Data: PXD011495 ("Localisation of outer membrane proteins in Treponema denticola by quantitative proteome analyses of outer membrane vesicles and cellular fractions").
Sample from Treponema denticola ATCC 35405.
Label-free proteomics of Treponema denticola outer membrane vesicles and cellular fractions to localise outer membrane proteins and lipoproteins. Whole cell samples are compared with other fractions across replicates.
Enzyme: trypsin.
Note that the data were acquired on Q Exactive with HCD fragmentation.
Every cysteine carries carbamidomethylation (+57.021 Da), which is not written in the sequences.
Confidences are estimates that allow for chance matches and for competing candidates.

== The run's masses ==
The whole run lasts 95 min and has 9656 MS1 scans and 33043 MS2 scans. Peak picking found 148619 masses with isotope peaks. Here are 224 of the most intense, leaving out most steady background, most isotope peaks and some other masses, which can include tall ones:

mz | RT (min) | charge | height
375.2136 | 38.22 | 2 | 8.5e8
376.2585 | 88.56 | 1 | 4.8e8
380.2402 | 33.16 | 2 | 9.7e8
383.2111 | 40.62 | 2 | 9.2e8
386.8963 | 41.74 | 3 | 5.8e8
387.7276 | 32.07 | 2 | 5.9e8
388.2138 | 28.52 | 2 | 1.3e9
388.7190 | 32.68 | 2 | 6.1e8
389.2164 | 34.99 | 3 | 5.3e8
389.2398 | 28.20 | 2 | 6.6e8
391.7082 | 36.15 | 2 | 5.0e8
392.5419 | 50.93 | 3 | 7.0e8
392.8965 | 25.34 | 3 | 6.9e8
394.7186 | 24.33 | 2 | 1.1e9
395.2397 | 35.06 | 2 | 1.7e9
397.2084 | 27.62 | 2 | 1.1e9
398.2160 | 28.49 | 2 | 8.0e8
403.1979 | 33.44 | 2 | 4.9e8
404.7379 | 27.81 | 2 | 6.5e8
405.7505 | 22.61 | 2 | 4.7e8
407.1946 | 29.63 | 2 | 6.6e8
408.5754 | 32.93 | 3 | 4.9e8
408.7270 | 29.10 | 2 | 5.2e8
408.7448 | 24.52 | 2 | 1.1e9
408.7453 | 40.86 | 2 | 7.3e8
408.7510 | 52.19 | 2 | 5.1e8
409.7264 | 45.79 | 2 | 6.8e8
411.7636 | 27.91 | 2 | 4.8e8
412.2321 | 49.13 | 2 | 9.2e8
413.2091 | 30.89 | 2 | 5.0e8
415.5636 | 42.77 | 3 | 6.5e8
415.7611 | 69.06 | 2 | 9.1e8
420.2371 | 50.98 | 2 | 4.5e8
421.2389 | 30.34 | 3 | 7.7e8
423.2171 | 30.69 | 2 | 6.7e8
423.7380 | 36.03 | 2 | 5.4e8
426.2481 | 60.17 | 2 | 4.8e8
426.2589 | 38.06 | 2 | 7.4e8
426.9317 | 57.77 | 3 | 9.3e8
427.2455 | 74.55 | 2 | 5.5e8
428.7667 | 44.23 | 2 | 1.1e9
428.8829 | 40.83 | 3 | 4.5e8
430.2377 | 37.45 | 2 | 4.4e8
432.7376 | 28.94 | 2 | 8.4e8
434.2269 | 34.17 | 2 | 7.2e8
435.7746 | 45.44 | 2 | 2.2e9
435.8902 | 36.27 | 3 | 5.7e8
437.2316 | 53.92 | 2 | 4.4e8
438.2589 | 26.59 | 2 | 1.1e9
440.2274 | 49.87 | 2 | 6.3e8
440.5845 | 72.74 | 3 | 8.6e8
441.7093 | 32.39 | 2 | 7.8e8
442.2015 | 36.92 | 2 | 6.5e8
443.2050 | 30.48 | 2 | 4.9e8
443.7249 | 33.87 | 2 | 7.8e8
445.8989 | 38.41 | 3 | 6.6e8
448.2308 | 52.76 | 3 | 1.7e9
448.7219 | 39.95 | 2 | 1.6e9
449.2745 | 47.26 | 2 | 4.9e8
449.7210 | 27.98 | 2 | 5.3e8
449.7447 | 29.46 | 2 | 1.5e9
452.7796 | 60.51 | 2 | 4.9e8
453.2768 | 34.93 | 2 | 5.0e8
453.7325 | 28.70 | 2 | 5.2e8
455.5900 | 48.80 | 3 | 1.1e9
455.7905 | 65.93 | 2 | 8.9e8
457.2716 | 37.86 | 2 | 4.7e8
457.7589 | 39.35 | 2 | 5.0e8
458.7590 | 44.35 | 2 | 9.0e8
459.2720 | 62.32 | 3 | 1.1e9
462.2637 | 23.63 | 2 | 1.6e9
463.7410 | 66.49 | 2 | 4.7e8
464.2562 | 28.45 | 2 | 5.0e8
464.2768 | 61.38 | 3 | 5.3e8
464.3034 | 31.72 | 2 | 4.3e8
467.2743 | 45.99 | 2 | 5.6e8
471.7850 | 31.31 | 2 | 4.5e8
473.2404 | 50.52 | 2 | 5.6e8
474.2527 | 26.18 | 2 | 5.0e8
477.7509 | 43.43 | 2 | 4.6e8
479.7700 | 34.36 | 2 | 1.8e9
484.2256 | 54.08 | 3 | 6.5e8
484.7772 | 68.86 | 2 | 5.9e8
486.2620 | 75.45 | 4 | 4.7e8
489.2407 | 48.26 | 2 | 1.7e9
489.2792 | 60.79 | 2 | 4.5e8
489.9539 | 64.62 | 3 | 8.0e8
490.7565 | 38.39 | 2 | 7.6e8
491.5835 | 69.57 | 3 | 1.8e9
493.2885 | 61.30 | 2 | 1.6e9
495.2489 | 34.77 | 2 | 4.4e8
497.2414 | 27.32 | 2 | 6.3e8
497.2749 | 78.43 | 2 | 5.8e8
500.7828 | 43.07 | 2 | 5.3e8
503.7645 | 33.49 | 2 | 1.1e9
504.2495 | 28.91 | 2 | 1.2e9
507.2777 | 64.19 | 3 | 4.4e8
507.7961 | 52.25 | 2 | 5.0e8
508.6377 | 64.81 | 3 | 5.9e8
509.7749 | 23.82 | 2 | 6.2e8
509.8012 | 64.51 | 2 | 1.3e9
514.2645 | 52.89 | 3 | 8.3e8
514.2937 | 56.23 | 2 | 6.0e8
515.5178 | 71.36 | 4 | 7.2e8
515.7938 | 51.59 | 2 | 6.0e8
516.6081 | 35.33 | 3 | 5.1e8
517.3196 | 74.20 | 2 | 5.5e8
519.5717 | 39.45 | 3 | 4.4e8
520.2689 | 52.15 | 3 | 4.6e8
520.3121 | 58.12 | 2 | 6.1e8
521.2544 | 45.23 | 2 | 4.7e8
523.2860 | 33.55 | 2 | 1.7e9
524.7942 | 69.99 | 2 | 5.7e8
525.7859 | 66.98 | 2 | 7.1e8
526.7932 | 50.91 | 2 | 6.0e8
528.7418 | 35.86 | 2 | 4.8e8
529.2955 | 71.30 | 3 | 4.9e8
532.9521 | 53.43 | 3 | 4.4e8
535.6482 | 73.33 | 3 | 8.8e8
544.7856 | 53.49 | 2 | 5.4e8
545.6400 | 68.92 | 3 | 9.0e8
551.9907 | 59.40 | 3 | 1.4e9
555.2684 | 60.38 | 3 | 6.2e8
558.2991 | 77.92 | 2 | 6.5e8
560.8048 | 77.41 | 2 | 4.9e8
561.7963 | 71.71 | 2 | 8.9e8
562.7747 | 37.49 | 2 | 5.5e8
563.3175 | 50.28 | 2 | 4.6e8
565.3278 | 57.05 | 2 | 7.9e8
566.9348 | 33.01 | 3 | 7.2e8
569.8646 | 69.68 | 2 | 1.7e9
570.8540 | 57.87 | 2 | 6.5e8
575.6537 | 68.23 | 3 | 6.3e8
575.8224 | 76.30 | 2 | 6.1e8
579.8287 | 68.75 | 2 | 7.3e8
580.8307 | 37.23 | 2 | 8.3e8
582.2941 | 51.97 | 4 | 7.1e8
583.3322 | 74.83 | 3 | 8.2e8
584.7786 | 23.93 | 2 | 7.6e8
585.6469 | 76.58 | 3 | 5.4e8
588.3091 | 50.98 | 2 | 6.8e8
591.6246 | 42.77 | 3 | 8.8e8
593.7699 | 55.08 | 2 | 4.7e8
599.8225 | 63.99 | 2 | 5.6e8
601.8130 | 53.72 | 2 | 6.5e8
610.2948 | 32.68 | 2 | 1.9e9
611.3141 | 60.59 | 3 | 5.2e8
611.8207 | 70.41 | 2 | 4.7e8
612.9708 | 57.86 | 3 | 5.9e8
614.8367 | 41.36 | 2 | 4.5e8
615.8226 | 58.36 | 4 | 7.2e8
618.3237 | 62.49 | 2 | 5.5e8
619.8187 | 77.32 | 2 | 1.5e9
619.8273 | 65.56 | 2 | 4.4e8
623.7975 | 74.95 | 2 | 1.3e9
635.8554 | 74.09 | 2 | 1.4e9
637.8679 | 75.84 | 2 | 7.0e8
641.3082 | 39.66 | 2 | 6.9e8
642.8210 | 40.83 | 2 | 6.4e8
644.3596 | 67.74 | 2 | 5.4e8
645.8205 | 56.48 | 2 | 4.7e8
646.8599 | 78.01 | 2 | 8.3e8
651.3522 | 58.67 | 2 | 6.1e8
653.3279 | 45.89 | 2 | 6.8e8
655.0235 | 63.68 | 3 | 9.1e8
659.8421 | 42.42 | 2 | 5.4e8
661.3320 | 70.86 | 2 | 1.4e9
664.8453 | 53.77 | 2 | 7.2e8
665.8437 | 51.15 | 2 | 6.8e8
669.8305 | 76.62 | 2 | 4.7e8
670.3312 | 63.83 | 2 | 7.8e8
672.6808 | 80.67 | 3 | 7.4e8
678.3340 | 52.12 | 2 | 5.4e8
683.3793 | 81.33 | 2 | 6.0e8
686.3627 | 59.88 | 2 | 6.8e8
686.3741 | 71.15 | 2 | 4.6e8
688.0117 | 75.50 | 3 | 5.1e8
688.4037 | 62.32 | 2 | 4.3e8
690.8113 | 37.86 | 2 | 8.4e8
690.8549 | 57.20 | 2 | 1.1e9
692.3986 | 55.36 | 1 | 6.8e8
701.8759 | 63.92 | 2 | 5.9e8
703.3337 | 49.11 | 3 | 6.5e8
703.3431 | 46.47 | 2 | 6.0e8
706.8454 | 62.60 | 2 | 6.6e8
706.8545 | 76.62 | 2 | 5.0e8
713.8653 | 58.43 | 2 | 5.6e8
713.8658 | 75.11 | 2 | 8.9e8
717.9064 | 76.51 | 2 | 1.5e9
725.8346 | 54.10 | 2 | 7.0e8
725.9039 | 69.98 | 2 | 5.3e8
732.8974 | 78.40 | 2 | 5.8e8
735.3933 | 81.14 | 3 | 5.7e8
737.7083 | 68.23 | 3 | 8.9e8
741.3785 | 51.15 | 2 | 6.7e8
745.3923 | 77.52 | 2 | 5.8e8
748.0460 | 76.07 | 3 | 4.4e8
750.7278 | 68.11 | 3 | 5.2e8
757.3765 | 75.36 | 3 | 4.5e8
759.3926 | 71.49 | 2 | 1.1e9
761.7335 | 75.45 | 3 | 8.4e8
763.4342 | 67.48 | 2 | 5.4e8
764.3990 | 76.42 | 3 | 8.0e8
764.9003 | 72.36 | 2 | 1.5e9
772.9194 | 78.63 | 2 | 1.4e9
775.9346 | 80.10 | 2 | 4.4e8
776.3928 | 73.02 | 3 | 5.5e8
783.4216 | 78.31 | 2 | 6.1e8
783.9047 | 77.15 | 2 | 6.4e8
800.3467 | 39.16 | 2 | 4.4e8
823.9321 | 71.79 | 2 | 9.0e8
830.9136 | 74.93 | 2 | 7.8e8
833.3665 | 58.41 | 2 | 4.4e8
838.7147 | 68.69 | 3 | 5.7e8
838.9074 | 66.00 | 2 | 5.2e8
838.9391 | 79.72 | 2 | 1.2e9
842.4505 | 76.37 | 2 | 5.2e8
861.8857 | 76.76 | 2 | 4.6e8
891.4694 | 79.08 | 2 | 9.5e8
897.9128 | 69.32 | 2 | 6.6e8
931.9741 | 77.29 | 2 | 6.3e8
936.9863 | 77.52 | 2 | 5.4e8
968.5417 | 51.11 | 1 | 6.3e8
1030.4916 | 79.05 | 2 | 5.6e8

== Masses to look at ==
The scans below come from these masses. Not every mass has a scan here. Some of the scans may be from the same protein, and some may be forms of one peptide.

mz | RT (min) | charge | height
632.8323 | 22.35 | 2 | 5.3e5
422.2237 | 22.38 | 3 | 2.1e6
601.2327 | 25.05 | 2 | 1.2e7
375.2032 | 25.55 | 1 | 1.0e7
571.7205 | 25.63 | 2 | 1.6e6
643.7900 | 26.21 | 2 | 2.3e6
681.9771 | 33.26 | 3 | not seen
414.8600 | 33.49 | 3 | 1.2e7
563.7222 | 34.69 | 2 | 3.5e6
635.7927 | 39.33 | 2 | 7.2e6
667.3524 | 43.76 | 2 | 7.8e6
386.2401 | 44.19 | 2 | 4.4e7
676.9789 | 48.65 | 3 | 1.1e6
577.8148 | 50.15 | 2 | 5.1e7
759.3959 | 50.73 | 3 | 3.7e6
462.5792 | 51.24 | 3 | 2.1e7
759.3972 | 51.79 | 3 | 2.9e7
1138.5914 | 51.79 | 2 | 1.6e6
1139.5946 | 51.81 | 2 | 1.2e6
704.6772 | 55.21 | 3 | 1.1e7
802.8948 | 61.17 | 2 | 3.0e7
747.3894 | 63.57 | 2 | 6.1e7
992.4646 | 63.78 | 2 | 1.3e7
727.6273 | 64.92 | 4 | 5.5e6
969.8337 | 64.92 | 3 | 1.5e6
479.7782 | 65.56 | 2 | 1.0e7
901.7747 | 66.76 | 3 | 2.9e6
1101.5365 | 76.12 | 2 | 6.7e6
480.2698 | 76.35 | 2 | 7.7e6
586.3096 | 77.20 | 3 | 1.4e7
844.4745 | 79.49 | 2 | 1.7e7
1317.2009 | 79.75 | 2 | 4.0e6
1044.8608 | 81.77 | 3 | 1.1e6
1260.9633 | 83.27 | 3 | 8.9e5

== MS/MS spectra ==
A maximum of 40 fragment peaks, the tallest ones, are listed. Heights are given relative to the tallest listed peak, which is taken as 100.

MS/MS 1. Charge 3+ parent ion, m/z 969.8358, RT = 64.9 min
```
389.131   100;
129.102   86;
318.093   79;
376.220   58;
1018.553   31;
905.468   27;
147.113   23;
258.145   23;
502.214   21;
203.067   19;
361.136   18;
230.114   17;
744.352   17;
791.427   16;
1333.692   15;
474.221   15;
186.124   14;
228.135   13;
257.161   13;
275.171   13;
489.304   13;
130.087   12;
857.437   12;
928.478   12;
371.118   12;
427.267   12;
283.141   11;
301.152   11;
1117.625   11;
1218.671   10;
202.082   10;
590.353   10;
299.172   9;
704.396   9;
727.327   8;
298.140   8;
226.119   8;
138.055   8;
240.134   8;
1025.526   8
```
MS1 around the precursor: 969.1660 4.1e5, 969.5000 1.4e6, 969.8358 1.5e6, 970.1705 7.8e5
Peak assignments: 147.113 is y1 | 275.171 is y2 | 376.220 is y3 | 489.304 is y4 | 590.353 is y5 | 704.396 is y6 | 791.427 is y7 | 905.468 is y8 | 1018.553 is y9 | 1117.625 is y10 | 1218.671 is y11 | 1333.692 is y12 | 203.067 is b2 | 318.093 is b3 | 389.131 is b4 | 502.214 is b5 | 744.352 is b7 | 857.437 is b8 | 928.478 is b9 | 129.102 is y1-H2O | 130.087 is y1-NH3 | 257.161 is y2-H2O | 258.145 is y2-NH3 | 371.118 is b4-H2O | 727.327 is b7-NH3 | 361.136 is a4 | 474.221 is a5 | 186.124 is int GK | 202.082 is int NS | 228.135 is int NL | 230.114 is int TQ | 299.172 is int NLA | 301.152 is int DGK | 427.267 is int AIKN
Possible sequences:
1. SDDAIKNLATATADGKDTVLNSNTITQK picked at isotope +2, 99%

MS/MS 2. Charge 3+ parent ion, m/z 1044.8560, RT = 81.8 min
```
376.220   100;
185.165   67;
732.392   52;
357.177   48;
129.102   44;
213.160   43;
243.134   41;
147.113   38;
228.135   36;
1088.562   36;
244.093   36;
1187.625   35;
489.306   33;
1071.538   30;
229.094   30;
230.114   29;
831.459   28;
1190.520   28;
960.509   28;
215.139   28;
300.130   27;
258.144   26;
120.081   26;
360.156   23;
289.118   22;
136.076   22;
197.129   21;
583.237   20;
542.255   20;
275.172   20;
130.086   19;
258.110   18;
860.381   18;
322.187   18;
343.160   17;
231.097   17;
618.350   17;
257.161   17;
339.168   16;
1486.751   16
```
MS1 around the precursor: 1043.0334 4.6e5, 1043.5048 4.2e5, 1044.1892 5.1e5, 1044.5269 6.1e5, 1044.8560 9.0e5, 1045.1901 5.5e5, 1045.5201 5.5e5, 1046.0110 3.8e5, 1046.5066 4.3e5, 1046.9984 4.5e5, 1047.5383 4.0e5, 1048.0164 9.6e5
Peak assignments: 147.113 is y1 | 275.172 is y2 | 376.220 is y3 | 489.306 is y4 | 618.350 is y5 | 732.392 is y6 | 831.459 is y7 | 960.509 is y8 | 1088.562 is y9 | 1187.625 is y10 | 1486.751 is y13 | 213.160 is b2 | 860.381 is b8 | 1190.520 is b12 | 129.102 is y1-H2O | 130.086 is y1-NH3 | 257.161 is y2-H2O | 258.144 is y2-NH3 | 1071.538 is y9-NH3 | 185.165 is a2 | 197.129 is int IT-H2O | 215.139 is int IT | 228.135 is int IN | 229.094 is int NN | 230.114 is int TQ | 243.134 is int IE | 244.093 is int NE | 258.110 is int QE | 300.130 is int NNA | 339.168 is int EIN-H2O | 343.160 is int EVN | 357.177 is int EIN
Possible sequences:
1. VITDGMNEMAAGVIEINNAVQEVNEITQK picked at isotope +2, 99%

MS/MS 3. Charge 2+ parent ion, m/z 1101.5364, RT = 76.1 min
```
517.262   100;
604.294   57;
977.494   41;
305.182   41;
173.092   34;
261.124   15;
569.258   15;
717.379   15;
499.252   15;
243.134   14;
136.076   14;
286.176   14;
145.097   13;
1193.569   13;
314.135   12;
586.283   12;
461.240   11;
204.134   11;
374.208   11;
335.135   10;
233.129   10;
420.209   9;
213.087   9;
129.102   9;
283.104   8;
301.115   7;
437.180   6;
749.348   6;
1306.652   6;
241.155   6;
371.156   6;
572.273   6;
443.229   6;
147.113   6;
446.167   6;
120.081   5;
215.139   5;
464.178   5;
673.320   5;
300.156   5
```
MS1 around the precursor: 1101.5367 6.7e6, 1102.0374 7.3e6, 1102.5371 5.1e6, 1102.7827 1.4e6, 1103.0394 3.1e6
Peak assignments: 147.113 is y1 | 204.134 is y2 | 305.182 is y3 | 420.209 is y4 | 517.262 is y5 | 604.294 is y6 | 717.379 is y7 | 977.494 is y9 | 1193.569 is y11 | 1306.652 is y12 | 173.092 is b2 | 286.176 is b3 | 586.283 is b6 | 749.348 is b7 | 129.102 is y1-H2O | 499.252 is y5-H2O | 569.258 is b6-NH3 | 145.097 is a2 | 213.087 is int PD | 215.139 is int LE-CO | 233.129 is int PY-CO | 243.134 is int LE | 261.124 is int PY | 283.104 is int EGN-H2O | 300.156 is int LEG | 301.115 is int EGN | 314.135 is int SEP | 335.135 is int GNY | 371.156 is int PDTG | 374.208 is int PYL | 461.240 is int PYLS | 464.178 is int EGNY | 673.320 is int PYLSPD | 120.081 is imm F | 136.076 is imm Y
Possible sequences:
1. TALEGNYFISEPYLSPDTGK, 99%

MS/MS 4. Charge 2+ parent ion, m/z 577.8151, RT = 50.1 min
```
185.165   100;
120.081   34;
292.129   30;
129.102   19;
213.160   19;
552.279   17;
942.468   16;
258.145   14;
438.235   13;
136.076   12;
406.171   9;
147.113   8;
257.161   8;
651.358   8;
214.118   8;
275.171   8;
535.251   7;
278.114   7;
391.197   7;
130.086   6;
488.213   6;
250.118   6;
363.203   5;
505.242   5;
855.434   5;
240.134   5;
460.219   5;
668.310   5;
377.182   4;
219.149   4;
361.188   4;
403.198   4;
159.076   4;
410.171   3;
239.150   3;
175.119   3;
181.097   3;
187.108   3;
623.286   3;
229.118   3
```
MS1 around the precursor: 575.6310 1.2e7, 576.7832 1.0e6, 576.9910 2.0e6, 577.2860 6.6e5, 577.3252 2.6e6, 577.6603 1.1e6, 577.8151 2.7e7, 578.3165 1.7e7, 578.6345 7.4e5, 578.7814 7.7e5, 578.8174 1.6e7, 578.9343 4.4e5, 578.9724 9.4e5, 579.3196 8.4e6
Peak assignments: 147.113 is y1 | 275.171 is y2 | 438.235 is y3 | 552.279 is y4 | 855.434 is y7 | 942.468 is y8 | 213.160 is b2 | 129.102 is y1-H2O | 130.086 is y1-NH3 | 257.161 is y2-H2O | 258.145 is y2-NH3 | 535.251 is y4-NH3 | 391.197 is y6-NH3²⁺ | 185.165 is a2 | 187.108 is int VS | 214.118 is int VN | 250.118 is int NY-CO | 278.114 is int NY | 292.129 is int YQ | 361.188 is int FVN | 377.182 is int VNY | 406.171 is int NYQ | 505.242 is int VNYQ | 120.081 is imm F | 136.076 is imm Y
Possible sequences:
1. LVSGFVNYQK, 99%

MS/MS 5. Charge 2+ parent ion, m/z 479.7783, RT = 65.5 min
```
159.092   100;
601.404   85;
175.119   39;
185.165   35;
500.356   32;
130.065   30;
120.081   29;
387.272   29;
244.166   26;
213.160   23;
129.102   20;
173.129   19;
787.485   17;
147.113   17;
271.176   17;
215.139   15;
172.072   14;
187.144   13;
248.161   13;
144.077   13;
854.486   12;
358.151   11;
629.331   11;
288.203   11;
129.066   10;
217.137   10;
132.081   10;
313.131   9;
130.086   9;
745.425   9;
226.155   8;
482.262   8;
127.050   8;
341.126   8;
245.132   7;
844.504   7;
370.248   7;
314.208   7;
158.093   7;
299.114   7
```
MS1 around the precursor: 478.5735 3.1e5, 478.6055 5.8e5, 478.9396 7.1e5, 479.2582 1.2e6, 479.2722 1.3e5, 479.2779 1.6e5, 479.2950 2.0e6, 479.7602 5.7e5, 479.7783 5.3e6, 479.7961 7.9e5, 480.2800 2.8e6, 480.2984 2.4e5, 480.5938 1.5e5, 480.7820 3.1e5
Peak assignments: 175.119 is y1 | 288.203 is y2 | 387.272 is y3 | 500.356 is y4 | 601.404 is y5 | 787.485 is y6 | 844.504 is y7 | 172.072 is b2 | 358.151 is b3 | 158.093 is y1-NH3 | 271.176 is y2-NH3 | 370.248 is y3-NH3 | 341.126 is b3-NH3 | 144.077 is a2 | 185.165 is int IV-CO | 187.144 is int TI-CO | 213.160 is int IV | 215.139 is int TI | 314.208 is int TIV | 159.092 is imm W
Possible sequences:
1. NGWTIVIR, 99%

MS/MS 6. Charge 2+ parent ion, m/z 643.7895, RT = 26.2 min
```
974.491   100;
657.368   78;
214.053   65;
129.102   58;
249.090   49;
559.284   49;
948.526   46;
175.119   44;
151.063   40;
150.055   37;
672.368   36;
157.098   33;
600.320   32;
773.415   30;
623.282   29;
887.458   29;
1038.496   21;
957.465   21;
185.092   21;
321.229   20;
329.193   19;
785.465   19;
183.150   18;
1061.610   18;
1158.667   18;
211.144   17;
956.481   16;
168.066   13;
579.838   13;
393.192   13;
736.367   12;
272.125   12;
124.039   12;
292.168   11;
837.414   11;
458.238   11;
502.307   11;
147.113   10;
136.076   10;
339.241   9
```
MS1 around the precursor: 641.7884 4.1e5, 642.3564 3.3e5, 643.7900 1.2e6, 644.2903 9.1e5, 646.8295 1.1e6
Peak assignments: 175.119 is y1 | 393.192 is y3 | 623.282 is y5 | 736.367 is y6 | 837.414 is y7 | 1038.496 is y9 | 249.090 is b2 | 329.193 is y3-CH4SO | 458.238 is y4-CH4SO | 559.284 is y5-CH4SO | 672.368 is y6-CH4SO | 773.415 is y7-CH4SO | 887.458 is y8-CH4SO | 974.491 is y9-CH4SO | 185.092 is b2-CH4SO | 272.125 is b3-CH4SO
Possible sequences:
1. TM(+15.99)SNTLTEAM(+15.99)R, 99%

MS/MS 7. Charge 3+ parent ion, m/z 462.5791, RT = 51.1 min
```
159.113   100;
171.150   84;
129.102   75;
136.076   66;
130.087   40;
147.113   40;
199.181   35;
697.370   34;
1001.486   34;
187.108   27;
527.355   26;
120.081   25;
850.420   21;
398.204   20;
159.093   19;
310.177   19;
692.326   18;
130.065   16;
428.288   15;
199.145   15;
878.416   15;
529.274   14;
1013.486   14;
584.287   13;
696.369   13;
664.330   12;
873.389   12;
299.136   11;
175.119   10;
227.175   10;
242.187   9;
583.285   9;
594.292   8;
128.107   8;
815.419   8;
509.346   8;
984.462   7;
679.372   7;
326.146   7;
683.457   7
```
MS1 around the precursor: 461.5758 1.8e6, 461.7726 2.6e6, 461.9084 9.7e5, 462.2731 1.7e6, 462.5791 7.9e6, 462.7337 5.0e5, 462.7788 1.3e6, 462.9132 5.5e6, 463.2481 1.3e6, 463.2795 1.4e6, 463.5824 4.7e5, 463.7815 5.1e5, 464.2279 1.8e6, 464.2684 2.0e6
Peak assignments: 147.113 is y1 | 310.177 is y2 | 815.419 is y5 | 1001.486 is y7 | 594.292 is y9²⁺ | 199.145 is b2 | 129.102 is y1-H2O | 130.087 is y1-NH3 | 984.462 is y7-NH3 | 171.150 is a2 | 136.076 is imm Y | 159.093 is imm W
Possible sequences:
1. VVSVADRYWYK, 99%

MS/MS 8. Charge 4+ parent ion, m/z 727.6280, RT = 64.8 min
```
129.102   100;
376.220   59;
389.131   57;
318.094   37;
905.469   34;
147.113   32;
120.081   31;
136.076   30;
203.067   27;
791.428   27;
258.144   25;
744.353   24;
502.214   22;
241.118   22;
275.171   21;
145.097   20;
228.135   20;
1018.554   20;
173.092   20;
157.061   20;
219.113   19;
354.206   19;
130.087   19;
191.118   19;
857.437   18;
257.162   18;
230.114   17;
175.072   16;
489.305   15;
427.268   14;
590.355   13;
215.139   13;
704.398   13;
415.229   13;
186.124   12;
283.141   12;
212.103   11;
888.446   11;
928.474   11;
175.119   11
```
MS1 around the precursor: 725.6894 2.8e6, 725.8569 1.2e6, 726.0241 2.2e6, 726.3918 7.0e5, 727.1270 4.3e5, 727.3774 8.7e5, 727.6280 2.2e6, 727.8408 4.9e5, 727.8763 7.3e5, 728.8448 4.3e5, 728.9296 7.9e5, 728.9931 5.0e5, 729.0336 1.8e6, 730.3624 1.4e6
Peak assignments: 147.113 is y1 | 275.171 is y2 | 376.220 is y3 | 489.305 is y4 | 590.355 is y5 | 704.398 is y6 | 791.428 is y7 | 905.469 is y8 | 1018.554 is y9 | 203.067 is b2 | 318.094 is b3 | 389.131 is b4 | 502.214 is b5 | 744.353 is b7 | 857.437 is b8 | 928.474 is b9 | 129.102 is y1-H2O | 130.087 is y1-NH3 | 257.162 is y2-H2O | 258.144 is y2-NH3 | 888.446 is y8-NH3 | 175.072 is a2 | 145.097 is int AT-CO | 173.092 is int AT | 186.124 is int GK | 212.103 is int TQ-H2O | 215.139 is int TI | 228.135 is int NL | 230.114 is int TQ | 427.268 is int AIKN
Possible sequences:
1. SDDAIKNLATATADGKDTVLNSNTITQK picked at isotope +2, 99%

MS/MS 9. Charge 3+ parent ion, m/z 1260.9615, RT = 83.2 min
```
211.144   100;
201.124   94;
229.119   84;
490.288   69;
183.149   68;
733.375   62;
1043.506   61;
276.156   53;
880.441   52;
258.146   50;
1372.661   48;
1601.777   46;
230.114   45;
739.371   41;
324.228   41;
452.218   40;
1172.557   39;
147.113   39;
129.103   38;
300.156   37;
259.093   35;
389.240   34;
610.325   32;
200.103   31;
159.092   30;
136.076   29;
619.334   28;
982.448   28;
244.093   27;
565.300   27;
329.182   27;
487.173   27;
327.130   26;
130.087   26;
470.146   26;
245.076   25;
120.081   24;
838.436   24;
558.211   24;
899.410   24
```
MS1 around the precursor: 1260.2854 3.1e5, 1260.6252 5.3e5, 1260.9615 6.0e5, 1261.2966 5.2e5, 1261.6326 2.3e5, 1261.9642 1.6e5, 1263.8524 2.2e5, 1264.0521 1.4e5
Peak assignments: 147.113 is y1 | 276.156 is y2 | 389.240 is y3 | 490.288 is y4 | 619.334 is y5 | 733.375 is y6 | 880.441 is y7 | 1043.506 is y8 | 1172.557 is y9 | 1372.661 is y11 | 1601.777 is y13 | 229.119 is b2 | 300.156 is b3 | 899.410 is b9 | 129.103 is y1-H2O | 130.087 is y1-NH3 | 258.146 is y2-H2O | 982.448 is b10-H2O | 201.124 is a2 | 183.149 is int LP-CO | 200.103 is int AQ | 211.144 is int LP | 230.114 is int TQ | 244.093 is int NE | 245.076 is int DE | 324.228 is int LPL | 329.182 is int TVQ | 610.325 is int PLIGND | 120.081 is imm F | 136.076 is imm Y
Possible sequences:
1. DIAQGEGDLTVQLPLIGNDEVTQLSEYFNETIEK picked at isotope +2, 85%

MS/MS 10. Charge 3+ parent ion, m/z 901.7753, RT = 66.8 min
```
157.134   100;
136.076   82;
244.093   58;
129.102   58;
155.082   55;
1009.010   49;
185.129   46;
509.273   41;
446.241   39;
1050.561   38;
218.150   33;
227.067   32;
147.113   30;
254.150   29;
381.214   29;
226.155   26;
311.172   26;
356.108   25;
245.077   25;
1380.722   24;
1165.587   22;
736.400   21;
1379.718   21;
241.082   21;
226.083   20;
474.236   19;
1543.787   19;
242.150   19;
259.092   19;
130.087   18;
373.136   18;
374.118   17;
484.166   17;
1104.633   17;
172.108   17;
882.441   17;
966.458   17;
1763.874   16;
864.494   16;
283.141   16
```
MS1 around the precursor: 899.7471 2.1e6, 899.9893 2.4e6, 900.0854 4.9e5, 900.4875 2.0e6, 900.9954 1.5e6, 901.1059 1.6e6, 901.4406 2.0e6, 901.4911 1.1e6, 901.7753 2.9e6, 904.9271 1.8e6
Peak assignments: 147.113 is y1 | 218.150 is y2 | 381.214 is y3 | 509.273 is y5 | 736.400 is y7 | 864.494 is y8 | 1050.561 is y10 | 1165.587 is y11 | 1379.718 is y13 | 185.129 is b2 | 129.102 is y1-H2O | 130.087 is y1-NH3 | 157.134 is a2 | 155.082 is int PG | 227.067 is int DE-H2O | 241.082 is int EE-H2O | 242.150 is int LQ | 244.093 is int QD | 245.077 is int DE | 254.150 is int PGV | 259.092 is int EE | 311.172 is int PGVG | 356.108 is int DEE-H2O | 373.136 is int QDE | 374.118 is int DEE | 474.236 is int PGVGY | 136.076 is imm Y | 1380.722 is y13 iso1
Possible sequences:
1. ALQDEEPGVGYYTLDGEKNIGAYAK picked at isotope +2, 90%

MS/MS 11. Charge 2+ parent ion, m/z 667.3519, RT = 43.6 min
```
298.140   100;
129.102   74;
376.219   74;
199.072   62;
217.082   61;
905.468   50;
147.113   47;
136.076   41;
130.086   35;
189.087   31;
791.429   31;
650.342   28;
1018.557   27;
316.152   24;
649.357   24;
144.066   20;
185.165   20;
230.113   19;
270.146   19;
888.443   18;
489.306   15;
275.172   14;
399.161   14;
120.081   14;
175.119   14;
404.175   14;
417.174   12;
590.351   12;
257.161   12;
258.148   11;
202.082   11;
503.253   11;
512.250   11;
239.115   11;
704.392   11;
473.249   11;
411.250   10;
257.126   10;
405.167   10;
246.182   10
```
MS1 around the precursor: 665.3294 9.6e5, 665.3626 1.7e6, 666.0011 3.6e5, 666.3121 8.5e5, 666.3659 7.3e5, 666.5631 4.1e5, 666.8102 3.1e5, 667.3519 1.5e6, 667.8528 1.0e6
Peak assignments: 147.113 is y1 | 275.172 is y2 | 376.219 is y3 | 489.306 is y4 | 590.351 is y5 | 704.392 is y6 | 791.429 is y7 | 905.468 is y8 | 1018.557 is y9 | 217.082 is b2 | 316.152 is b3 | 129.102 is y1-H2O | 130.086 is y1-NH3 | 257.161 is y2-H2O | 258.148 is y2-NH3 | 888.443 is y8-NH3 | 199.072 is b2-H2O | 298.140 is b3-H2O | 189.087 is a2 | 202.082 is int NS | 230.113 is int TQ | 417.174 is int NSNT
Possible sequences:
1. DTVLNSNTITQK, 99%

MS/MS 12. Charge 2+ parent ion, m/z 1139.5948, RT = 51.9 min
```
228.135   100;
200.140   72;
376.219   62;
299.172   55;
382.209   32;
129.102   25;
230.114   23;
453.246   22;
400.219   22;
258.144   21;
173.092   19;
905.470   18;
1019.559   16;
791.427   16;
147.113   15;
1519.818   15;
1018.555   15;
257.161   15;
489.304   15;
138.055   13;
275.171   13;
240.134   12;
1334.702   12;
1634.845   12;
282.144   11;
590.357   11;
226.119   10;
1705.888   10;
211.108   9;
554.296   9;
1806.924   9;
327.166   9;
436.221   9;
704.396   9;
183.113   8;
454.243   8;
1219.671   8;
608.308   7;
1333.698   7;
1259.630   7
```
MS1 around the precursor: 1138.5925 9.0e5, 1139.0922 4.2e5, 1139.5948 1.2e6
Peak assignments: 147.113 is y1 | 275.171 is y2 | 376.219 is y3 | 489.304 is y4 | 590.357 is y5 | 704.396 is y6 | 791.427 is y7 | 905.470 is y8 | 1018.555 is y9 | 1333.698 is y12 | 228.135 is b2 | 299.172 is b3 | 400.219 is b4 | 129.102 is y1-H2O | 257.161 is y2-H2O | 258.144 is y2-NH3 | 211.108 is b2-NH3 | 282.144 is b3-NH3 | 382.209 is b4-H2O | 453.246 is b5-H2O | 554.296 is b6-H2O | 200.140 is a2 | 173.092 is int AT | 230.114 is int TQ | 1019.559 is y9 iso1 | 1334.702 is y12 iso1
Possible sequences:
1. NLATATADGKDTVLNSNTITQK picked at isotope +2, 95%

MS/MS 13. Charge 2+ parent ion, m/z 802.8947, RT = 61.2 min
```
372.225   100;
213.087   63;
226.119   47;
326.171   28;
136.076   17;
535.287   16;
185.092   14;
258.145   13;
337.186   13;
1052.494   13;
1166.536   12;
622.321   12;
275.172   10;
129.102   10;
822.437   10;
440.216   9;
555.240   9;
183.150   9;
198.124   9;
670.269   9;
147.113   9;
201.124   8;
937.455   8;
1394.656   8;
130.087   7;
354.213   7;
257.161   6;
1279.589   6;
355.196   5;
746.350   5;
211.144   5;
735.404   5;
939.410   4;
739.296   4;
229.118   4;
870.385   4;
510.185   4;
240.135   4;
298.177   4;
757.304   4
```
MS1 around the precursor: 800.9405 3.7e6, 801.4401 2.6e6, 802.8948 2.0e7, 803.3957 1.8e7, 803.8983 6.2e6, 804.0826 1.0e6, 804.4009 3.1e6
Peak assignments: 147.113 is y1 | 275.172 is y2 | 372.225 is y3 | 535.287 is y4 | 622.321 is y5 | 735.404 is y6 | 822.437 is y7 | 1052.494 is y9 | 1166.536 is y10 | 1394.656 is y12 | 746.350 is y13²⁺ | 211.144 is b2 | 326.171 is b3 | 870.385 is b8 | 129.102 is y1-H2O | 130.087 is y1-NH3 | 257.161 is y2-H2O | 258.145 is y2-NH3 | 354.213 is y3-H2O | 355.196 is y3-NH3 | 183.150 is a2 | 298.177 is a3 | 185.092 is int PD-CO | 198.124 is int PQ-CO | 201.124 is int SL | 213.087 is int PD | 226.119 is int PQ | 229.118 is int DL | 440.216 is int PDLN | 555.240 is int PDLND | 670.269 is int PDLNDD | 136.076 is imm Y
Possible sequences:
1. IPDLNDDSLSYPQK, 99%

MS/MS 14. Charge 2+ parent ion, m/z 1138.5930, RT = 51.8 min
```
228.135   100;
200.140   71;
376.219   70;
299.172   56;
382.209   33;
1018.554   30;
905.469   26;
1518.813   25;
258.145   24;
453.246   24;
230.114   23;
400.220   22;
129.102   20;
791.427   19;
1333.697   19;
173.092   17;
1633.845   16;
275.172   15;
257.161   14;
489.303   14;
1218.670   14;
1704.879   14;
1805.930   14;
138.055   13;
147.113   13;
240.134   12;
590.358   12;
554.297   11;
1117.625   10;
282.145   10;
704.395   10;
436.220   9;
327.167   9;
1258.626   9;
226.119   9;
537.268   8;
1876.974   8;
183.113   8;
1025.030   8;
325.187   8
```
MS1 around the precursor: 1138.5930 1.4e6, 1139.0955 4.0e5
Compared with scan 11, the neutral mass is about 942.48 Da heavier. The peaks in common include scan 11's y1, y2, y3, y4, y6, y7, y8 and y9. Moved by the same mass: scan 11's b3 to 1258.626 (b13 here).
Peak assignments: 147.113 is y1 | 275.172 is y2 | 376.219 is y3 | 489.303 is y4 | 704.395 is y6 | 791.427 is y7 | 905.469 is y8 | 1018.554 is y9 | 1117.625 is y10 | 1218.670 is y11 | 1333.697 is y12 | 1518.813 is y14 | 1633.845 is y15 | 1704.879 is y16 | 1805.930 is y17 | 1876.974 is y18 | 1025.030 is y20²⁺ | 228.135 is b2 | 299.172 is b3 | 400.220 is b4 | 1258.626 is b13 | 129.102 is y1-H2O | 257.161 is y2-H2O | 258.145 is y2-NH3 | 282.145 is b3-NH3 | 382.209 is b4-H2O | 453.246 is b5-H2O | 554.297 is b6-H2O | 200.140 is a2 | 173.092 is int AT | 230.114 is int TQ
Possible sequences:
1. NLATATADGKDTVLNSNTITQK, 99%

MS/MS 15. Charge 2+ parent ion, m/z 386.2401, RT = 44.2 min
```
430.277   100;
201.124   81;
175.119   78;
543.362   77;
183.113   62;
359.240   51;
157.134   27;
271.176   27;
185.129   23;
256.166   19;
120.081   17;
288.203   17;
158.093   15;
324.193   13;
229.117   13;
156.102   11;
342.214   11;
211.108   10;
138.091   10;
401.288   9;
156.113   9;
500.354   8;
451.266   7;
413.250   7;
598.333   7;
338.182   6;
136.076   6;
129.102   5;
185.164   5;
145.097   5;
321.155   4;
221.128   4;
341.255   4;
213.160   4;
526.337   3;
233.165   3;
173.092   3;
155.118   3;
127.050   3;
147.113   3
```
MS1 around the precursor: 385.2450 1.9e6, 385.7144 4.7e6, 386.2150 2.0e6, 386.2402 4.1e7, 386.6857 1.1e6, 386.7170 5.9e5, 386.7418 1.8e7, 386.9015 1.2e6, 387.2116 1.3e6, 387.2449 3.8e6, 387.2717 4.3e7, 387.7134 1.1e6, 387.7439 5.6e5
Peak assignments: 175.119 is y1 | 288.203 is y2 | 359.240 is y3 | 430.277 is y4 | 543.362 is y5 | 229.117 is b2 | 158.093 is y1-NH3 | 271.176 is y2-NH3 | 342.214 is y3-NH3 | 413.250 is y4-NH3 | 526.337 is y5-NH3 | 211.108 is b2-H2O | 324.193 is b3-H2O | 201.124 is a2 | 157.134 is int LA-CO | 185.129 is int LA | 185.164 is int VL-CO | 213.160 is int VL | 256.166 is int LAA
Possible sequences:
1. EVLAAIR, 99%

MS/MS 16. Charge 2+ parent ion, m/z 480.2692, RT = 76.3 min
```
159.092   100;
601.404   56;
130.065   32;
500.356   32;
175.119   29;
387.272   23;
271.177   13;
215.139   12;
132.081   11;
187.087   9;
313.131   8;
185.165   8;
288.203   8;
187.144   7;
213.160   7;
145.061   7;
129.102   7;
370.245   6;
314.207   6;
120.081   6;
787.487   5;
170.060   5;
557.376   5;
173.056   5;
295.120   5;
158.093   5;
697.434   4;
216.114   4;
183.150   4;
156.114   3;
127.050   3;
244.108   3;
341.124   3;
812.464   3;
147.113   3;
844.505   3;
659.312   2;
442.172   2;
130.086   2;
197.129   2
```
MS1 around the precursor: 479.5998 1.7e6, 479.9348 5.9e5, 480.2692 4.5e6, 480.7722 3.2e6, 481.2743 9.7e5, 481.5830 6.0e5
Against scan 5, the neutral mass is about 0.98 Da heavier. Shared peaks include scan 5's y1, y2, y3, y4, y5, y6 and y7. Shifted by that mass: scan 5's b2 to 173.056.
Peak assignments: 175.119 is y1 | 288.203 is y2 | 387.272 is y3 | 500.356 is y4 | 601.404 is y5 | 787.487 is y6 | 844.505 is y7 | 173.056 is b2 | 158.093 is y1-NH3 | 271.177 is y2-NH3 | 370.245 is y3-NH3 | 341.124 is b3-H2O | 442.172 is b4-H2O | 145.061 is a2 | 185.165 is int IV-CO | 187.144 is int TI-CO | 197.129 is int TI-H2O | 213.160 is int IV | 215.139 is int TI | 216.114 is int GW-CO | 244.108 is int GW | 314.207 is int TIV | 159.092 is imm W
Possible sequences:
1. N(+0.98)GWTIVIR, 99%

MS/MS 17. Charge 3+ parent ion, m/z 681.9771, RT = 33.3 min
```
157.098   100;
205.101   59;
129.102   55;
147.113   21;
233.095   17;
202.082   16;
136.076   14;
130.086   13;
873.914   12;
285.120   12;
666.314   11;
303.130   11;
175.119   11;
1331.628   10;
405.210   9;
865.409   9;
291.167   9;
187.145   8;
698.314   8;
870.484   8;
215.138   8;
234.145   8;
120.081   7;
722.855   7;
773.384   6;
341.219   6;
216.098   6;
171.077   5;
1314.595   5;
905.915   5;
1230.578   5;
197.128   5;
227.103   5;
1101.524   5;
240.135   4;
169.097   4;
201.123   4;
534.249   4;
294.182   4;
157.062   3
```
Peak assignments: 147.113 is y1 | 234.145 is y2 | 291.167 is y3 | 405.210 is y4 | 534.249 is y5 | 698.314 is y12²⁺ | 905.915 is y16²⁺ | 233.095 is b2 | 129.102 is y1-H2O | 130.086 is y1-NH3 | 1101.524 is y10-CH4SO | 1230.578 is y11-CH4SO | 1331.628 is y12-CH4SO | 666.314 is y12-CH4SO²⁺ | 873.914 is y16-CH4SO²⁺ | 205.101 is a2 | 285.120 is int SNT-H2O | 303.130 is int SNT
Possible sequences:
1. TMSNTLTEAM(+15.99)REQENGSK picked at isotope +1, 90%

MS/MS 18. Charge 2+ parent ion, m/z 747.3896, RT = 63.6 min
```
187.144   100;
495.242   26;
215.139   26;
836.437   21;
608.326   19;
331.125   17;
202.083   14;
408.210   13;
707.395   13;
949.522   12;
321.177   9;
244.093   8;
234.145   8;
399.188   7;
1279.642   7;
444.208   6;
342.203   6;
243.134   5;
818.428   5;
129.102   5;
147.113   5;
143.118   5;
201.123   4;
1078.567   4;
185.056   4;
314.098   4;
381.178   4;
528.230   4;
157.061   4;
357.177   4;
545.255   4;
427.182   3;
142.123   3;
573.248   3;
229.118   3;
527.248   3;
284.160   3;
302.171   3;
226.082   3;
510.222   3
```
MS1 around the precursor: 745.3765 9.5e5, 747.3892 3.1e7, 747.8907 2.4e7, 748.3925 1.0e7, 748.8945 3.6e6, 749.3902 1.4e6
Peak assignments: 147.113 is y1 | 234.145 is y2 | 321.177 is y3 | 408.210 is y4 | 495.242 is y5 | 608.326 is y6 | 707.395 is y7 | 836.437 is y8 | 949.522 is y9 | 1078.567 is y10 | 1279.642 is y12 | 215.139 is b2 | 302.171 is b3 | 545.255 is b5 | 129.102 is y1-H2O | 818.428 is y8-H2O | 284.160 is b3-H2O | 399.188 is b4-NH3 | 527.248 is b5-H2O | 528.230 is b5-NH3 | 187.144 is a2 | 201.123 is int LS | 202.083 is int SN | 226.082 is int NE-H2O | 229.118 is int EV | 243.134 is int EI | 244.093 is int NE | 331.125 is int SNE | 342.203 is int IEV | 357.177 is int NEI | 444.208 is int LSNE
Possible sequences:
1. TLSNEIEVLSSSSK, 99%

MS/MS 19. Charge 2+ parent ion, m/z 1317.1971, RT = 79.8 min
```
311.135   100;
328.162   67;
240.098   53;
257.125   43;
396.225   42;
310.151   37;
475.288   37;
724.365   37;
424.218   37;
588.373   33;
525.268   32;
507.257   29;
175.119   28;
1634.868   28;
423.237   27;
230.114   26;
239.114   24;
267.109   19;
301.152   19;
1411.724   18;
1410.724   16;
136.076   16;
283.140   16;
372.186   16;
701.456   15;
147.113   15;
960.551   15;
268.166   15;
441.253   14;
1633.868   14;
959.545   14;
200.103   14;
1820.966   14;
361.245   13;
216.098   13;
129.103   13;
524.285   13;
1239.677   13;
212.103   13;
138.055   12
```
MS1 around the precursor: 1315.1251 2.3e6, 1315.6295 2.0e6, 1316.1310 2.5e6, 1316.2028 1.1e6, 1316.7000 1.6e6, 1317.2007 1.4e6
Peak assignments: 147.113 is y1 | 361.245 is y3 | 475.288 is y4 | 588.373 is y5 | 701.456 is y6 | 959.545 is y8 | 1633.868 is y15 | 257.125 is b2 | 328.162 is b3 | 129.103 is y1-H2O | 239.114 is b2-H2O | 240.098 is b2-NH3 | 310.151 is b3-H2O | 311.135 is b3-NH3 | 423.237 is b4-H2O | 424.218 is b4-NH3 | 524.285 is b5-H2O | 525.268 is b5-NH3 | 724.365 is b7-NH3 | 200.103 is int QA | 212.103 is int TQ-H2O | 216.098 is int SQ | 230.114 is int TQ | 283.140 is int TQA-H2O | 301.152 is int TQA | 372.186 is int TQAA | 960.551 is y8 iso1 | 1634.868 is y15 iso1
Possible sequences:
1. QQAITQAASVSQTSATVEEIINTIK picked at isotope +2, 80%
2. QQAITQAASVSQ(+0.98)TSATVEEIINTIK picked at isotope +1, 5%
Deamidation and a 13C precursor both add about 1 Da.

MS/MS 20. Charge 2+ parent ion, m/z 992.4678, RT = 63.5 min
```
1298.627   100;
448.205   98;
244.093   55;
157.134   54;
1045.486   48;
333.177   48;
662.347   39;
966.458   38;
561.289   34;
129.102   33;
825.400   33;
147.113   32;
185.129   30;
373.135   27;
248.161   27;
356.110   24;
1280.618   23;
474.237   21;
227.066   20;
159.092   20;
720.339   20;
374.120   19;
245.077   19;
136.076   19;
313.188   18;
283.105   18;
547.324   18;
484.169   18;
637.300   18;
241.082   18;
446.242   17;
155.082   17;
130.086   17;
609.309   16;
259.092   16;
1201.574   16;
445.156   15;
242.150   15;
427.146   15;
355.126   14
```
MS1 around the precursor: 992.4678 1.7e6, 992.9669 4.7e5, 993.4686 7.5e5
Peak assignments: 147.113 is y1 | 333.177 is y3 | 448.205 is y4 | 561.289 is y5 | 825.400 is y7 | 1045.486 is y9 | 1201.574 is y11 | 1298.627 is y12 | 185.129 is b2 | 313.188 is b3 | 129.102 is y1-H2O | 130.086 is y1-NH3 | 1280.618 is y12-H2O | 157.134 is a2 | 155.082 is int PG | 227.066 is int DE-H2O | 241.082 is int EE-H2O | 242.150 is int LQ | 244.093 is int QD | 245.077 is int DE | 259.092 is int EE | 355.126 is int QDE-H2O | 356.110 is int DEE-H2O | 373.135 is int QDE | 374.120 is int DEE | 474.237 is int PGVGY | 637.300 is int PGVGYY | 136.076 is imm Y
Possible sequences:
1. ALQDEEPGVGYYTLDGEK, 99%

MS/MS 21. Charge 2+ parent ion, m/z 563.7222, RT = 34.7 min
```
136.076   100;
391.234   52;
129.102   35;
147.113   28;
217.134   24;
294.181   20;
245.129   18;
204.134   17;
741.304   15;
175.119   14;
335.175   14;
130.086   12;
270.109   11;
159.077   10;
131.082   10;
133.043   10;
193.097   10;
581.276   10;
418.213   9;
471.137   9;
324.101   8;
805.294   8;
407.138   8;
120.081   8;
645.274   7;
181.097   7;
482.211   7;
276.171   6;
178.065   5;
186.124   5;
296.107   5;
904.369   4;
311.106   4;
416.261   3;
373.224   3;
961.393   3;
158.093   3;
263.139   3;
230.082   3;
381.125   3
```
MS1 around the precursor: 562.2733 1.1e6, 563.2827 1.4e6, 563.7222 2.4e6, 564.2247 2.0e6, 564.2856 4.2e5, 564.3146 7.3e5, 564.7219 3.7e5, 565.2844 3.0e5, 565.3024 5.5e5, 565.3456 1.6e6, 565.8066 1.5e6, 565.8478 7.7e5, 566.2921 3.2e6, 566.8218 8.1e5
Peak assignments: 147.113 is y1 | 204.134 is y2 | 335.175 is y3 | 482.211 is y4 | 645.274 is y5 | 159.077 is b2 | 129.102 is y1-H2O | 130.086 is y1-NH3 | 186.124 is y2-H2O | 418.213 is y4-CH4SO | 581.276 is y5-CH4SO | 741.304 is y6-CH4SO | 904.369 is y7-CH4SO | 961.393 is y8-CH4SO | 131.082 is a2 | 296.107 is int YC-CO | 311.106 is int YM(+15.99) | 324.101 is int YC | 381.125 is int GYC | 471.137 is int CYM(+15.99) | 133.043 is imm C(cam) | 136.076 is imm Y
Possible sequences:
1. TGYCYM(+15.99)MGK, 98%

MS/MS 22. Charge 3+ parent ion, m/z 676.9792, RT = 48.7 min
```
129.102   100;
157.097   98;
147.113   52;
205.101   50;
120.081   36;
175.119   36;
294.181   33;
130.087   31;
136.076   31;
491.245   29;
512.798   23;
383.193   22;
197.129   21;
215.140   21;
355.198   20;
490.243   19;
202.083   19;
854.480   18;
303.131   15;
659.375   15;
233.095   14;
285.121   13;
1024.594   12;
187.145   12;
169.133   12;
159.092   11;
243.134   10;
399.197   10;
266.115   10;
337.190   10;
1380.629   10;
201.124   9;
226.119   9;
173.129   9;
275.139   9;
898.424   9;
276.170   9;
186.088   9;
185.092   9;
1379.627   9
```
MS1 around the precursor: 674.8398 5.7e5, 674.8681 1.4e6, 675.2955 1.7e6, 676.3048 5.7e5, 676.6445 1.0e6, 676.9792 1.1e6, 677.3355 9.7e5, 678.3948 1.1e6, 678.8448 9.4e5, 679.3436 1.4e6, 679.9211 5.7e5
Peak assignments: 147.113 is y1 | 1379.627 is y12 | 233.095 is b2 | 129.102 is y1-H2O | 130.087 is y1-NH3 | 205.101 is a2 | 1380.629 is y12 iso1
Possible sequences:
1. TMSNTLTEAMREQENGSK picked at isotope +2, 55%

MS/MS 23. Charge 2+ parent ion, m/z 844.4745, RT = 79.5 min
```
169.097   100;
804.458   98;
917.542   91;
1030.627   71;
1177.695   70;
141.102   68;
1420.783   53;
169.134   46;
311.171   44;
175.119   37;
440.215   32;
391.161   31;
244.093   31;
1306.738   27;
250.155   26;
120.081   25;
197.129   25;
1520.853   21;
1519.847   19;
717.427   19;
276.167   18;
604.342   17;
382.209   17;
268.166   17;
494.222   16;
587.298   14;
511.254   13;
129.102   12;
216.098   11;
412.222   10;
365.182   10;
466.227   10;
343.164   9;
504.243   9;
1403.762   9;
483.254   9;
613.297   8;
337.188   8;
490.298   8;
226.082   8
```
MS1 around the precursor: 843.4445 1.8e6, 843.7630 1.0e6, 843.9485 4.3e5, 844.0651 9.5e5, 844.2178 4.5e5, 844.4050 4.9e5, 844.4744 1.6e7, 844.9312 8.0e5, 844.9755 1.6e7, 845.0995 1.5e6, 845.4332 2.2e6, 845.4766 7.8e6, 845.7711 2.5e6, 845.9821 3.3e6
Peak assignments: 175.119 is y1 | 276.167 is y2 | 490.298 is y4 | 604.342 is y5 | 717.427 is y6 | 804.458 is y7 | 917.542 is y8 | 1030.627 is y9 | 1177.695 is y10 | 1306.738 is y11 | 1420.783 is y12 | 1519.847 is y13 | 169.097 is b2 | 268.166 is b3 | 382.209 is b4 | 511.254 is b5 | 1403.762 is y12-NH3 | 250.155 is b3-H2O | 365.182 is b4-NH3 | 494.222 is b5-NH3 | 141.102 is a2 | 483.254 is a5 | 169.134 is int PV-CO | 197.129 is int PV | 216.098 is int NT | 226.082 is int NE-H2O | 244.093 is int NE | 311.171 is int PVN | 343.164 is int VNE | 391.161 is int NEF | 440.215 is int PVNE | 504.243 is int NEFL | 120.081 is imm F | 1520.853 is y13 iso1
Possible sequences:
1. APVNEFLISLNTLTR, 99%

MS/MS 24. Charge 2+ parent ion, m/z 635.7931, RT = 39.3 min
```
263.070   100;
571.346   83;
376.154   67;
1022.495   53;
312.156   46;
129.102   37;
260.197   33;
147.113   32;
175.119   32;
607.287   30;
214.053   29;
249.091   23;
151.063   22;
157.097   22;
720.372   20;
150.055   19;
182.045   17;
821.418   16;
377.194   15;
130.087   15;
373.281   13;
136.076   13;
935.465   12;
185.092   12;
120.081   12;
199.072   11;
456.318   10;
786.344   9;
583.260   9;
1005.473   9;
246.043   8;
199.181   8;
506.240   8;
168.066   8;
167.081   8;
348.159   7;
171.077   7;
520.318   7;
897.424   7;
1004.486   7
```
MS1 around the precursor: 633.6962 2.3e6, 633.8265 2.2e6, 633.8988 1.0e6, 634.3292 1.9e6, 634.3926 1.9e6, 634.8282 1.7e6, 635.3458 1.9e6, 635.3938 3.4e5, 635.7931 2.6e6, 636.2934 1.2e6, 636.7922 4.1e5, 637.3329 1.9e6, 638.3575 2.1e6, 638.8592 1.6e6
Against scan 6, this peptide measures about 15.99 Da lighter. Shared peaks include that scan's b2 and y1. Shifted by that mass: scan 6's y3 to 377.194, y5 to 607.287, y6 to 720.372, y7 to 821.418, y9 to 1022.495.
Peak assignments: 175.119 is y1 | 377.194 is y3 | 506.240 is y4 | 607.287 is y5 | 720.372 is y6 | 821.418 is y7 | 935.465 is y8 | 1022.495 is y9 | 249.091 is b2 | 1004.486 is y9-H2O | 1005.473 is y9-NH3 | 185.092 is b2-CH4SO
Possible sequences:
1. TM(+15.99)SNTLTEAMR, 99%

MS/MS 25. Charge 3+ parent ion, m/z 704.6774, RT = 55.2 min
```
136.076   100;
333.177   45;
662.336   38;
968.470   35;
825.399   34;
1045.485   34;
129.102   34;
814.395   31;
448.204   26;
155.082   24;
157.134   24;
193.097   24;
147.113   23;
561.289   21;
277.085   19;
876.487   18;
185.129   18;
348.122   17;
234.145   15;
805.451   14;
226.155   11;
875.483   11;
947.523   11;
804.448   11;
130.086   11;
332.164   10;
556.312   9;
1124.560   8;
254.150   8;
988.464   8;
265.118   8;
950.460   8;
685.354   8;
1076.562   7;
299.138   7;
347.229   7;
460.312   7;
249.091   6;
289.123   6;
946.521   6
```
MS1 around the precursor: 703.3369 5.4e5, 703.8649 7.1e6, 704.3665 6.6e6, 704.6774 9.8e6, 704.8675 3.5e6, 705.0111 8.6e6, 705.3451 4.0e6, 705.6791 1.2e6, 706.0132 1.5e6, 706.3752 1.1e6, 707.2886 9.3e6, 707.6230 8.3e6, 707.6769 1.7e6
Compared with scan 20, the neutral mass is about 128.09 Da heavier. Shared peaks include scan 20's y1, y3, y4, y5, y7 and y9.
Peak assignments: 147.113 is y1 | 333.177 is y3 | 448.204 is y4 | 561.289 is y5 | 662.336 is y6 | 825.399 is y7 | 988.464 is y8 | 1045.485 is y9 | 556.312 is b5 | 685.354 is b6 | 814.395 is b7 | 968.470 is b9 | 1124.560 is b11 | 129.102 is y1-H2O | 130.086 is y1-NH3 | 950.460 is b9-H2O | 155.082 is int PG | 254.150 is int PGV | 265.118 is int YT | 136.076 is imm Y
Possible sequences:
1. KALQDEEPGVGYYTLDGEK, 99%
Probable second peptide in the scan: AIM(+15.99)EAAGATDLLSK/2 at m/z 703.86, with 185.129 is b2 | 234.145 is y2 | 332.164 is b3 | 347.229 is y3 | 460.312 is y4 | 804.448 is y8 | 875.483 is y9 | 946.521 is y10

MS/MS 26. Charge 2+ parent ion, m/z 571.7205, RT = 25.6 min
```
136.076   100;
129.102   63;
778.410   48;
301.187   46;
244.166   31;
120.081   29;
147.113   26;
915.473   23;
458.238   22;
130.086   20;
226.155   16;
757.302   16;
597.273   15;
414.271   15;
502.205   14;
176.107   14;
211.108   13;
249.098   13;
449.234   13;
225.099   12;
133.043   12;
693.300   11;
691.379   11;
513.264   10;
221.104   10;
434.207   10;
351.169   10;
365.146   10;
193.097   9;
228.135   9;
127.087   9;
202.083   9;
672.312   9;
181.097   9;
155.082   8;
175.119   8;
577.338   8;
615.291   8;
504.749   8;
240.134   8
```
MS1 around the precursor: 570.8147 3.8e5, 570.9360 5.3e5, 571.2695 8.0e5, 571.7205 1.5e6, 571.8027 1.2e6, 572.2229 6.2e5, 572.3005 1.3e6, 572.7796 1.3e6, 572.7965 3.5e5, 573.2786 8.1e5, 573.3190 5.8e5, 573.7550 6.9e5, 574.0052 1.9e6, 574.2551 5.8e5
Peak assignments: 147.113 is y1 | 351.169 is y3 | 129.102 is y1-H2O | 130.086 is y1-NH3 | 434.207 is y4-CH4SO | 597.273 is y5-CH4SO | 757.302 is y6-CH4SO | 133.043 is imm C(cam) | 136.076 is imm Y
Possible sequences:
1. TGYCYM(+15.99)M(+15.99)GK, 90%

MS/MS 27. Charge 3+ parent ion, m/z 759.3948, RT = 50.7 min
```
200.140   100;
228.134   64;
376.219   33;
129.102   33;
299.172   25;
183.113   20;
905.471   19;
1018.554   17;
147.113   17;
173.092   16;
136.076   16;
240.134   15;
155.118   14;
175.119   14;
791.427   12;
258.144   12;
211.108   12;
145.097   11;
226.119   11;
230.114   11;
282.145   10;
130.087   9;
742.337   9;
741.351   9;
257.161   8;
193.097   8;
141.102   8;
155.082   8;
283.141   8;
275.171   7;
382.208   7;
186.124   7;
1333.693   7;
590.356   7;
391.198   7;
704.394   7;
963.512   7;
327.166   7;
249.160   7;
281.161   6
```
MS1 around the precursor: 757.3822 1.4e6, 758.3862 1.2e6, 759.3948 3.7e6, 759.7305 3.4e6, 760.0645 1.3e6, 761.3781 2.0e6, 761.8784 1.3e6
The same neutral mass as scan 14, in a different charge state. The peaks in common include that scan's y1, y2, y3, y6, y7, y8, y9 and y12.
Peak assignments: 147.113 is y1 | 275.171 is y2 | 376.219 is y3 | 590.356 is y5 | 704.394 is y6 | 791.427 is y7 | 905.471 is y8 | 1018.554 is y9 | 1333.693 is y12 | 228.134 is b2 | 299.172 is b3 | 129.102 is y1-H2O | 130.087 is y1-NH3 | 257.161 is y2-H2O | 258.144 is y2-NH3 | 211.108 is b2-NH3 | 281.161 is b3-H2O | 282.145 is b3-NH3 | 382.208 is b4-H2O | 200.140 is a2 | 145.097 is int AT-CO | 155.082 is int AT-H2O | 173.092 is int AT | 186.124 is int GK | 230.114 is int TQ
Possible sequences:
1. NLATATADGKDTVLNSNTITQK, 99%

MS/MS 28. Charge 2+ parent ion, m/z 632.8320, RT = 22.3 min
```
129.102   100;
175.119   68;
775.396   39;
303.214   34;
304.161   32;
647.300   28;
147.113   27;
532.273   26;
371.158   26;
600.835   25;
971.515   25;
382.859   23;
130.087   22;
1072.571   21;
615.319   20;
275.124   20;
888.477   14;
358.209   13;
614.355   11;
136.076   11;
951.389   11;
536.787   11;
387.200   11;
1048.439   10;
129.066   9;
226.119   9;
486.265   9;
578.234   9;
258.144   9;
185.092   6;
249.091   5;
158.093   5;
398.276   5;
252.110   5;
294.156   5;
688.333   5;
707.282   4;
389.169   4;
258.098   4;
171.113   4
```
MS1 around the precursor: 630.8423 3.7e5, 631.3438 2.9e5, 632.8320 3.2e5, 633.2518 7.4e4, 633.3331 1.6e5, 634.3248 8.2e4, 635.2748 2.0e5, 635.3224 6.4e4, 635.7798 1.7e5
Peak assignments: 175.119 is y1 | 304.161 is y2 | 532.273 is y4 | 647.300 is y5 | 775.396 is y6 | 888.477 is y7 | 158.093 is y1-NH3 | 971.515 is y8-CH4SO | 1072.571 is y9-CH4SO | 600.835 is p-CH4SO²⁺
Possible sequences:
1. KTM(+15.99)IKDVEER, 99%

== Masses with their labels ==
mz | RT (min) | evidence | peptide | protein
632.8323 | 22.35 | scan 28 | KTM(+15.99)IKDVEER | Methyl-accepting chemotaxis protein (Q73KE8)
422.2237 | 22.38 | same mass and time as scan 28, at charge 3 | KTM(+15.99)IKDVEER | Methyl-accepting chemotaxis protein (Q73KE8)
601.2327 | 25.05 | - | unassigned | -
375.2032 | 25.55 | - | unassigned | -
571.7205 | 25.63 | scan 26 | TGYCYM(+15.99)M(+15.99)GK | Methyl-accepting chemotaxis protein (Q73KE8)
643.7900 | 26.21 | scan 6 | TM(+15.99)SNTLTEAM(+15.99)R | Methyl-accepting chemotaxis protein (Q73KE8)
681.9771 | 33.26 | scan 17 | TMSNTLTEAM(+15.99)REQENGSK picked at isotope +1 | Methyl-accepting chemotaxis protein (Q73KE8)
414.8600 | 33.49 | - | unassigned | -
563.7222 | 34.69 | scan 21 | TGYCYM(+15.99)MGK | Methyl-accepting chemotaxis protein (Q73KE8)
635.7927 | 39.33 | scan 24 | TM(+15.99)SNTLTEAMR | Methyl-accepting chemotaxis protein (Q73KE8)
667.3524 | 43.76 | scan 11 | DTVLNSNTITQK | Methyl-accepting chemotaxis protein (Q73KE8)
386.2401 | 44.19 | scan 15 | EVLAAIR | Methyl-accepting chemotaxis protein (Q73KE8)
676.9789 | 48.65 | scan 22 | TMSNTLTEAMREQENGSK picked at isotope +2 (uncertain) | Methyl-accepting chemotaxis protein (Q73KE8), if the peptide is right
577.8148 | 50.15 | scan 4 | LVSGFVNYQK | Methyl-accepting chemotaxis protein (Q73KE8)
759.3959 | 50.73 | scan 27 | NLATATADGKDTVLNSNTITQK | Methyl-accepting chemotaxis protein (Q73KE8)
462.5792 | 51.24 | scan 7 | VVSVADRYWYK | Methyl-accepting chemotaxis protein (Q73KE8)
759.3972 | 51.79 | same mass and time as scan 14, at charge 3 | NLATATADGKDTVLNSNTITQK | Methyl-accepting chemotaxis protein (Q73KE8)
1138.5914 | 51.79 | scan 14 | NLATATADGKDTVLNSNTITQK | Methyl-accepting chemotaxis protein (Q73KE8)
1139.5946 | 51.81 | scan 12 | NLATATADGKDTVLNSNTITQK picked at isotope +2 | Methyl-accepting chemotaxis protein (Q73KE8)
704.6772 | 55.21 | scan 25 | KALQDEEPGVGYYTLDGEK | Methyl-accepting chemotaxis protein (Q73KE8)
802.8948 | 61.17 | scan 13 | IPDLNDDSLSYPQK | Methyl-accepting chemotaxis protein (Q73KE8)
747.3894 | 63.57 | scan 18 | TLSNEIEVLSSSSK | Methyl-accepting chemotaxis protein (Q73KE8)
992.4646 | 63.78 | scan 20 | ALQDEEPGVGYYTLDGEK | Methyl-accepting chemotaxis protein (Q73KE8)
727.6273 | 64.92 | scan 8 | SDDAIKNLATATADGKDTVLNSNTITQK picked at isotope +2 | Methyl-accepting chemotaxis protein (Q73KE8)
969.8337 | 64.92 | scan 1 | SDDAIKNLATATADGKDTVLNSNTITQK picked at isotope +2 | Methyl-accepting chemotaxis protein (Q73KE8)
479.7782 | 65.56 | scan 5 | NGWTIVIR | Methyl-accepting chemotaxis protein (Q73KE8)
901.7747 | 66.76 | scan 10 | ALQDEEPGVGYYTLDGEKNIGAYAK picked at isotope +2 | Methyl-accepting chemotaxis protein (Q73KE8)
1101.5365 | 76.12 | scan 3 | TALEGNYFISEPYLSPDTGK | Methyl-accepting chemotaxis protein (Q73KE8)
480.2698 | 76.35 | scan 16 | N(+0.98)GWTIVIR | Methyl-accepting chemotaxis protein (Q73KE8)
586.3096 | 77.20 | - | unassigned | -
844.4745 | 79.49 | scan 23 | APVNEFLISLNTLTR | Methyl-accepting chemotaxis protein (Q73KE8)
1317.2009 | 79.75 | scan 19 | QQAITQAASVSQTSATVEEIINTIK picked at isotope +2 (uncertain) | Methyl-accepting chemotaxis protein (Q73KE8)
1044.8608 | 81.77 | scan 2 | VITDGMNEMAAGVIEINNAVQEVNEITQK picked at isotope +2 | Methyl-accepting chemotaxis protein (Q73KE8)
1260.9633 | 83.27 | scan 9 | DIAQGEGDLTVQLPLIGNDEVTQLSEYFNETIEK picked at isotope +2 | Methyl-accepting chemotaxis protein (Q73KE8)

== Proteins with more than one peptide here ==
- Scans 1, 2, 3, 4, 5, 6, 7, 8, 9, 10, 11, 12, 13, 14, 15, 16, 17, 18, 19, 20, 21, 23, 24, 25, 26, 27 and 28: 21 peptides of Methyl-accepting chemotaxis protein (TDE_2270, Q73KE8). These scans cover residues 38-47, 76-89, 122-152, 193-201, 213-222, 239-264, 268-290, 327-360, 405-429, 466-493, 563-576, 594-618 and 654-682 of its 699 residues. Scan 22 may belong here too.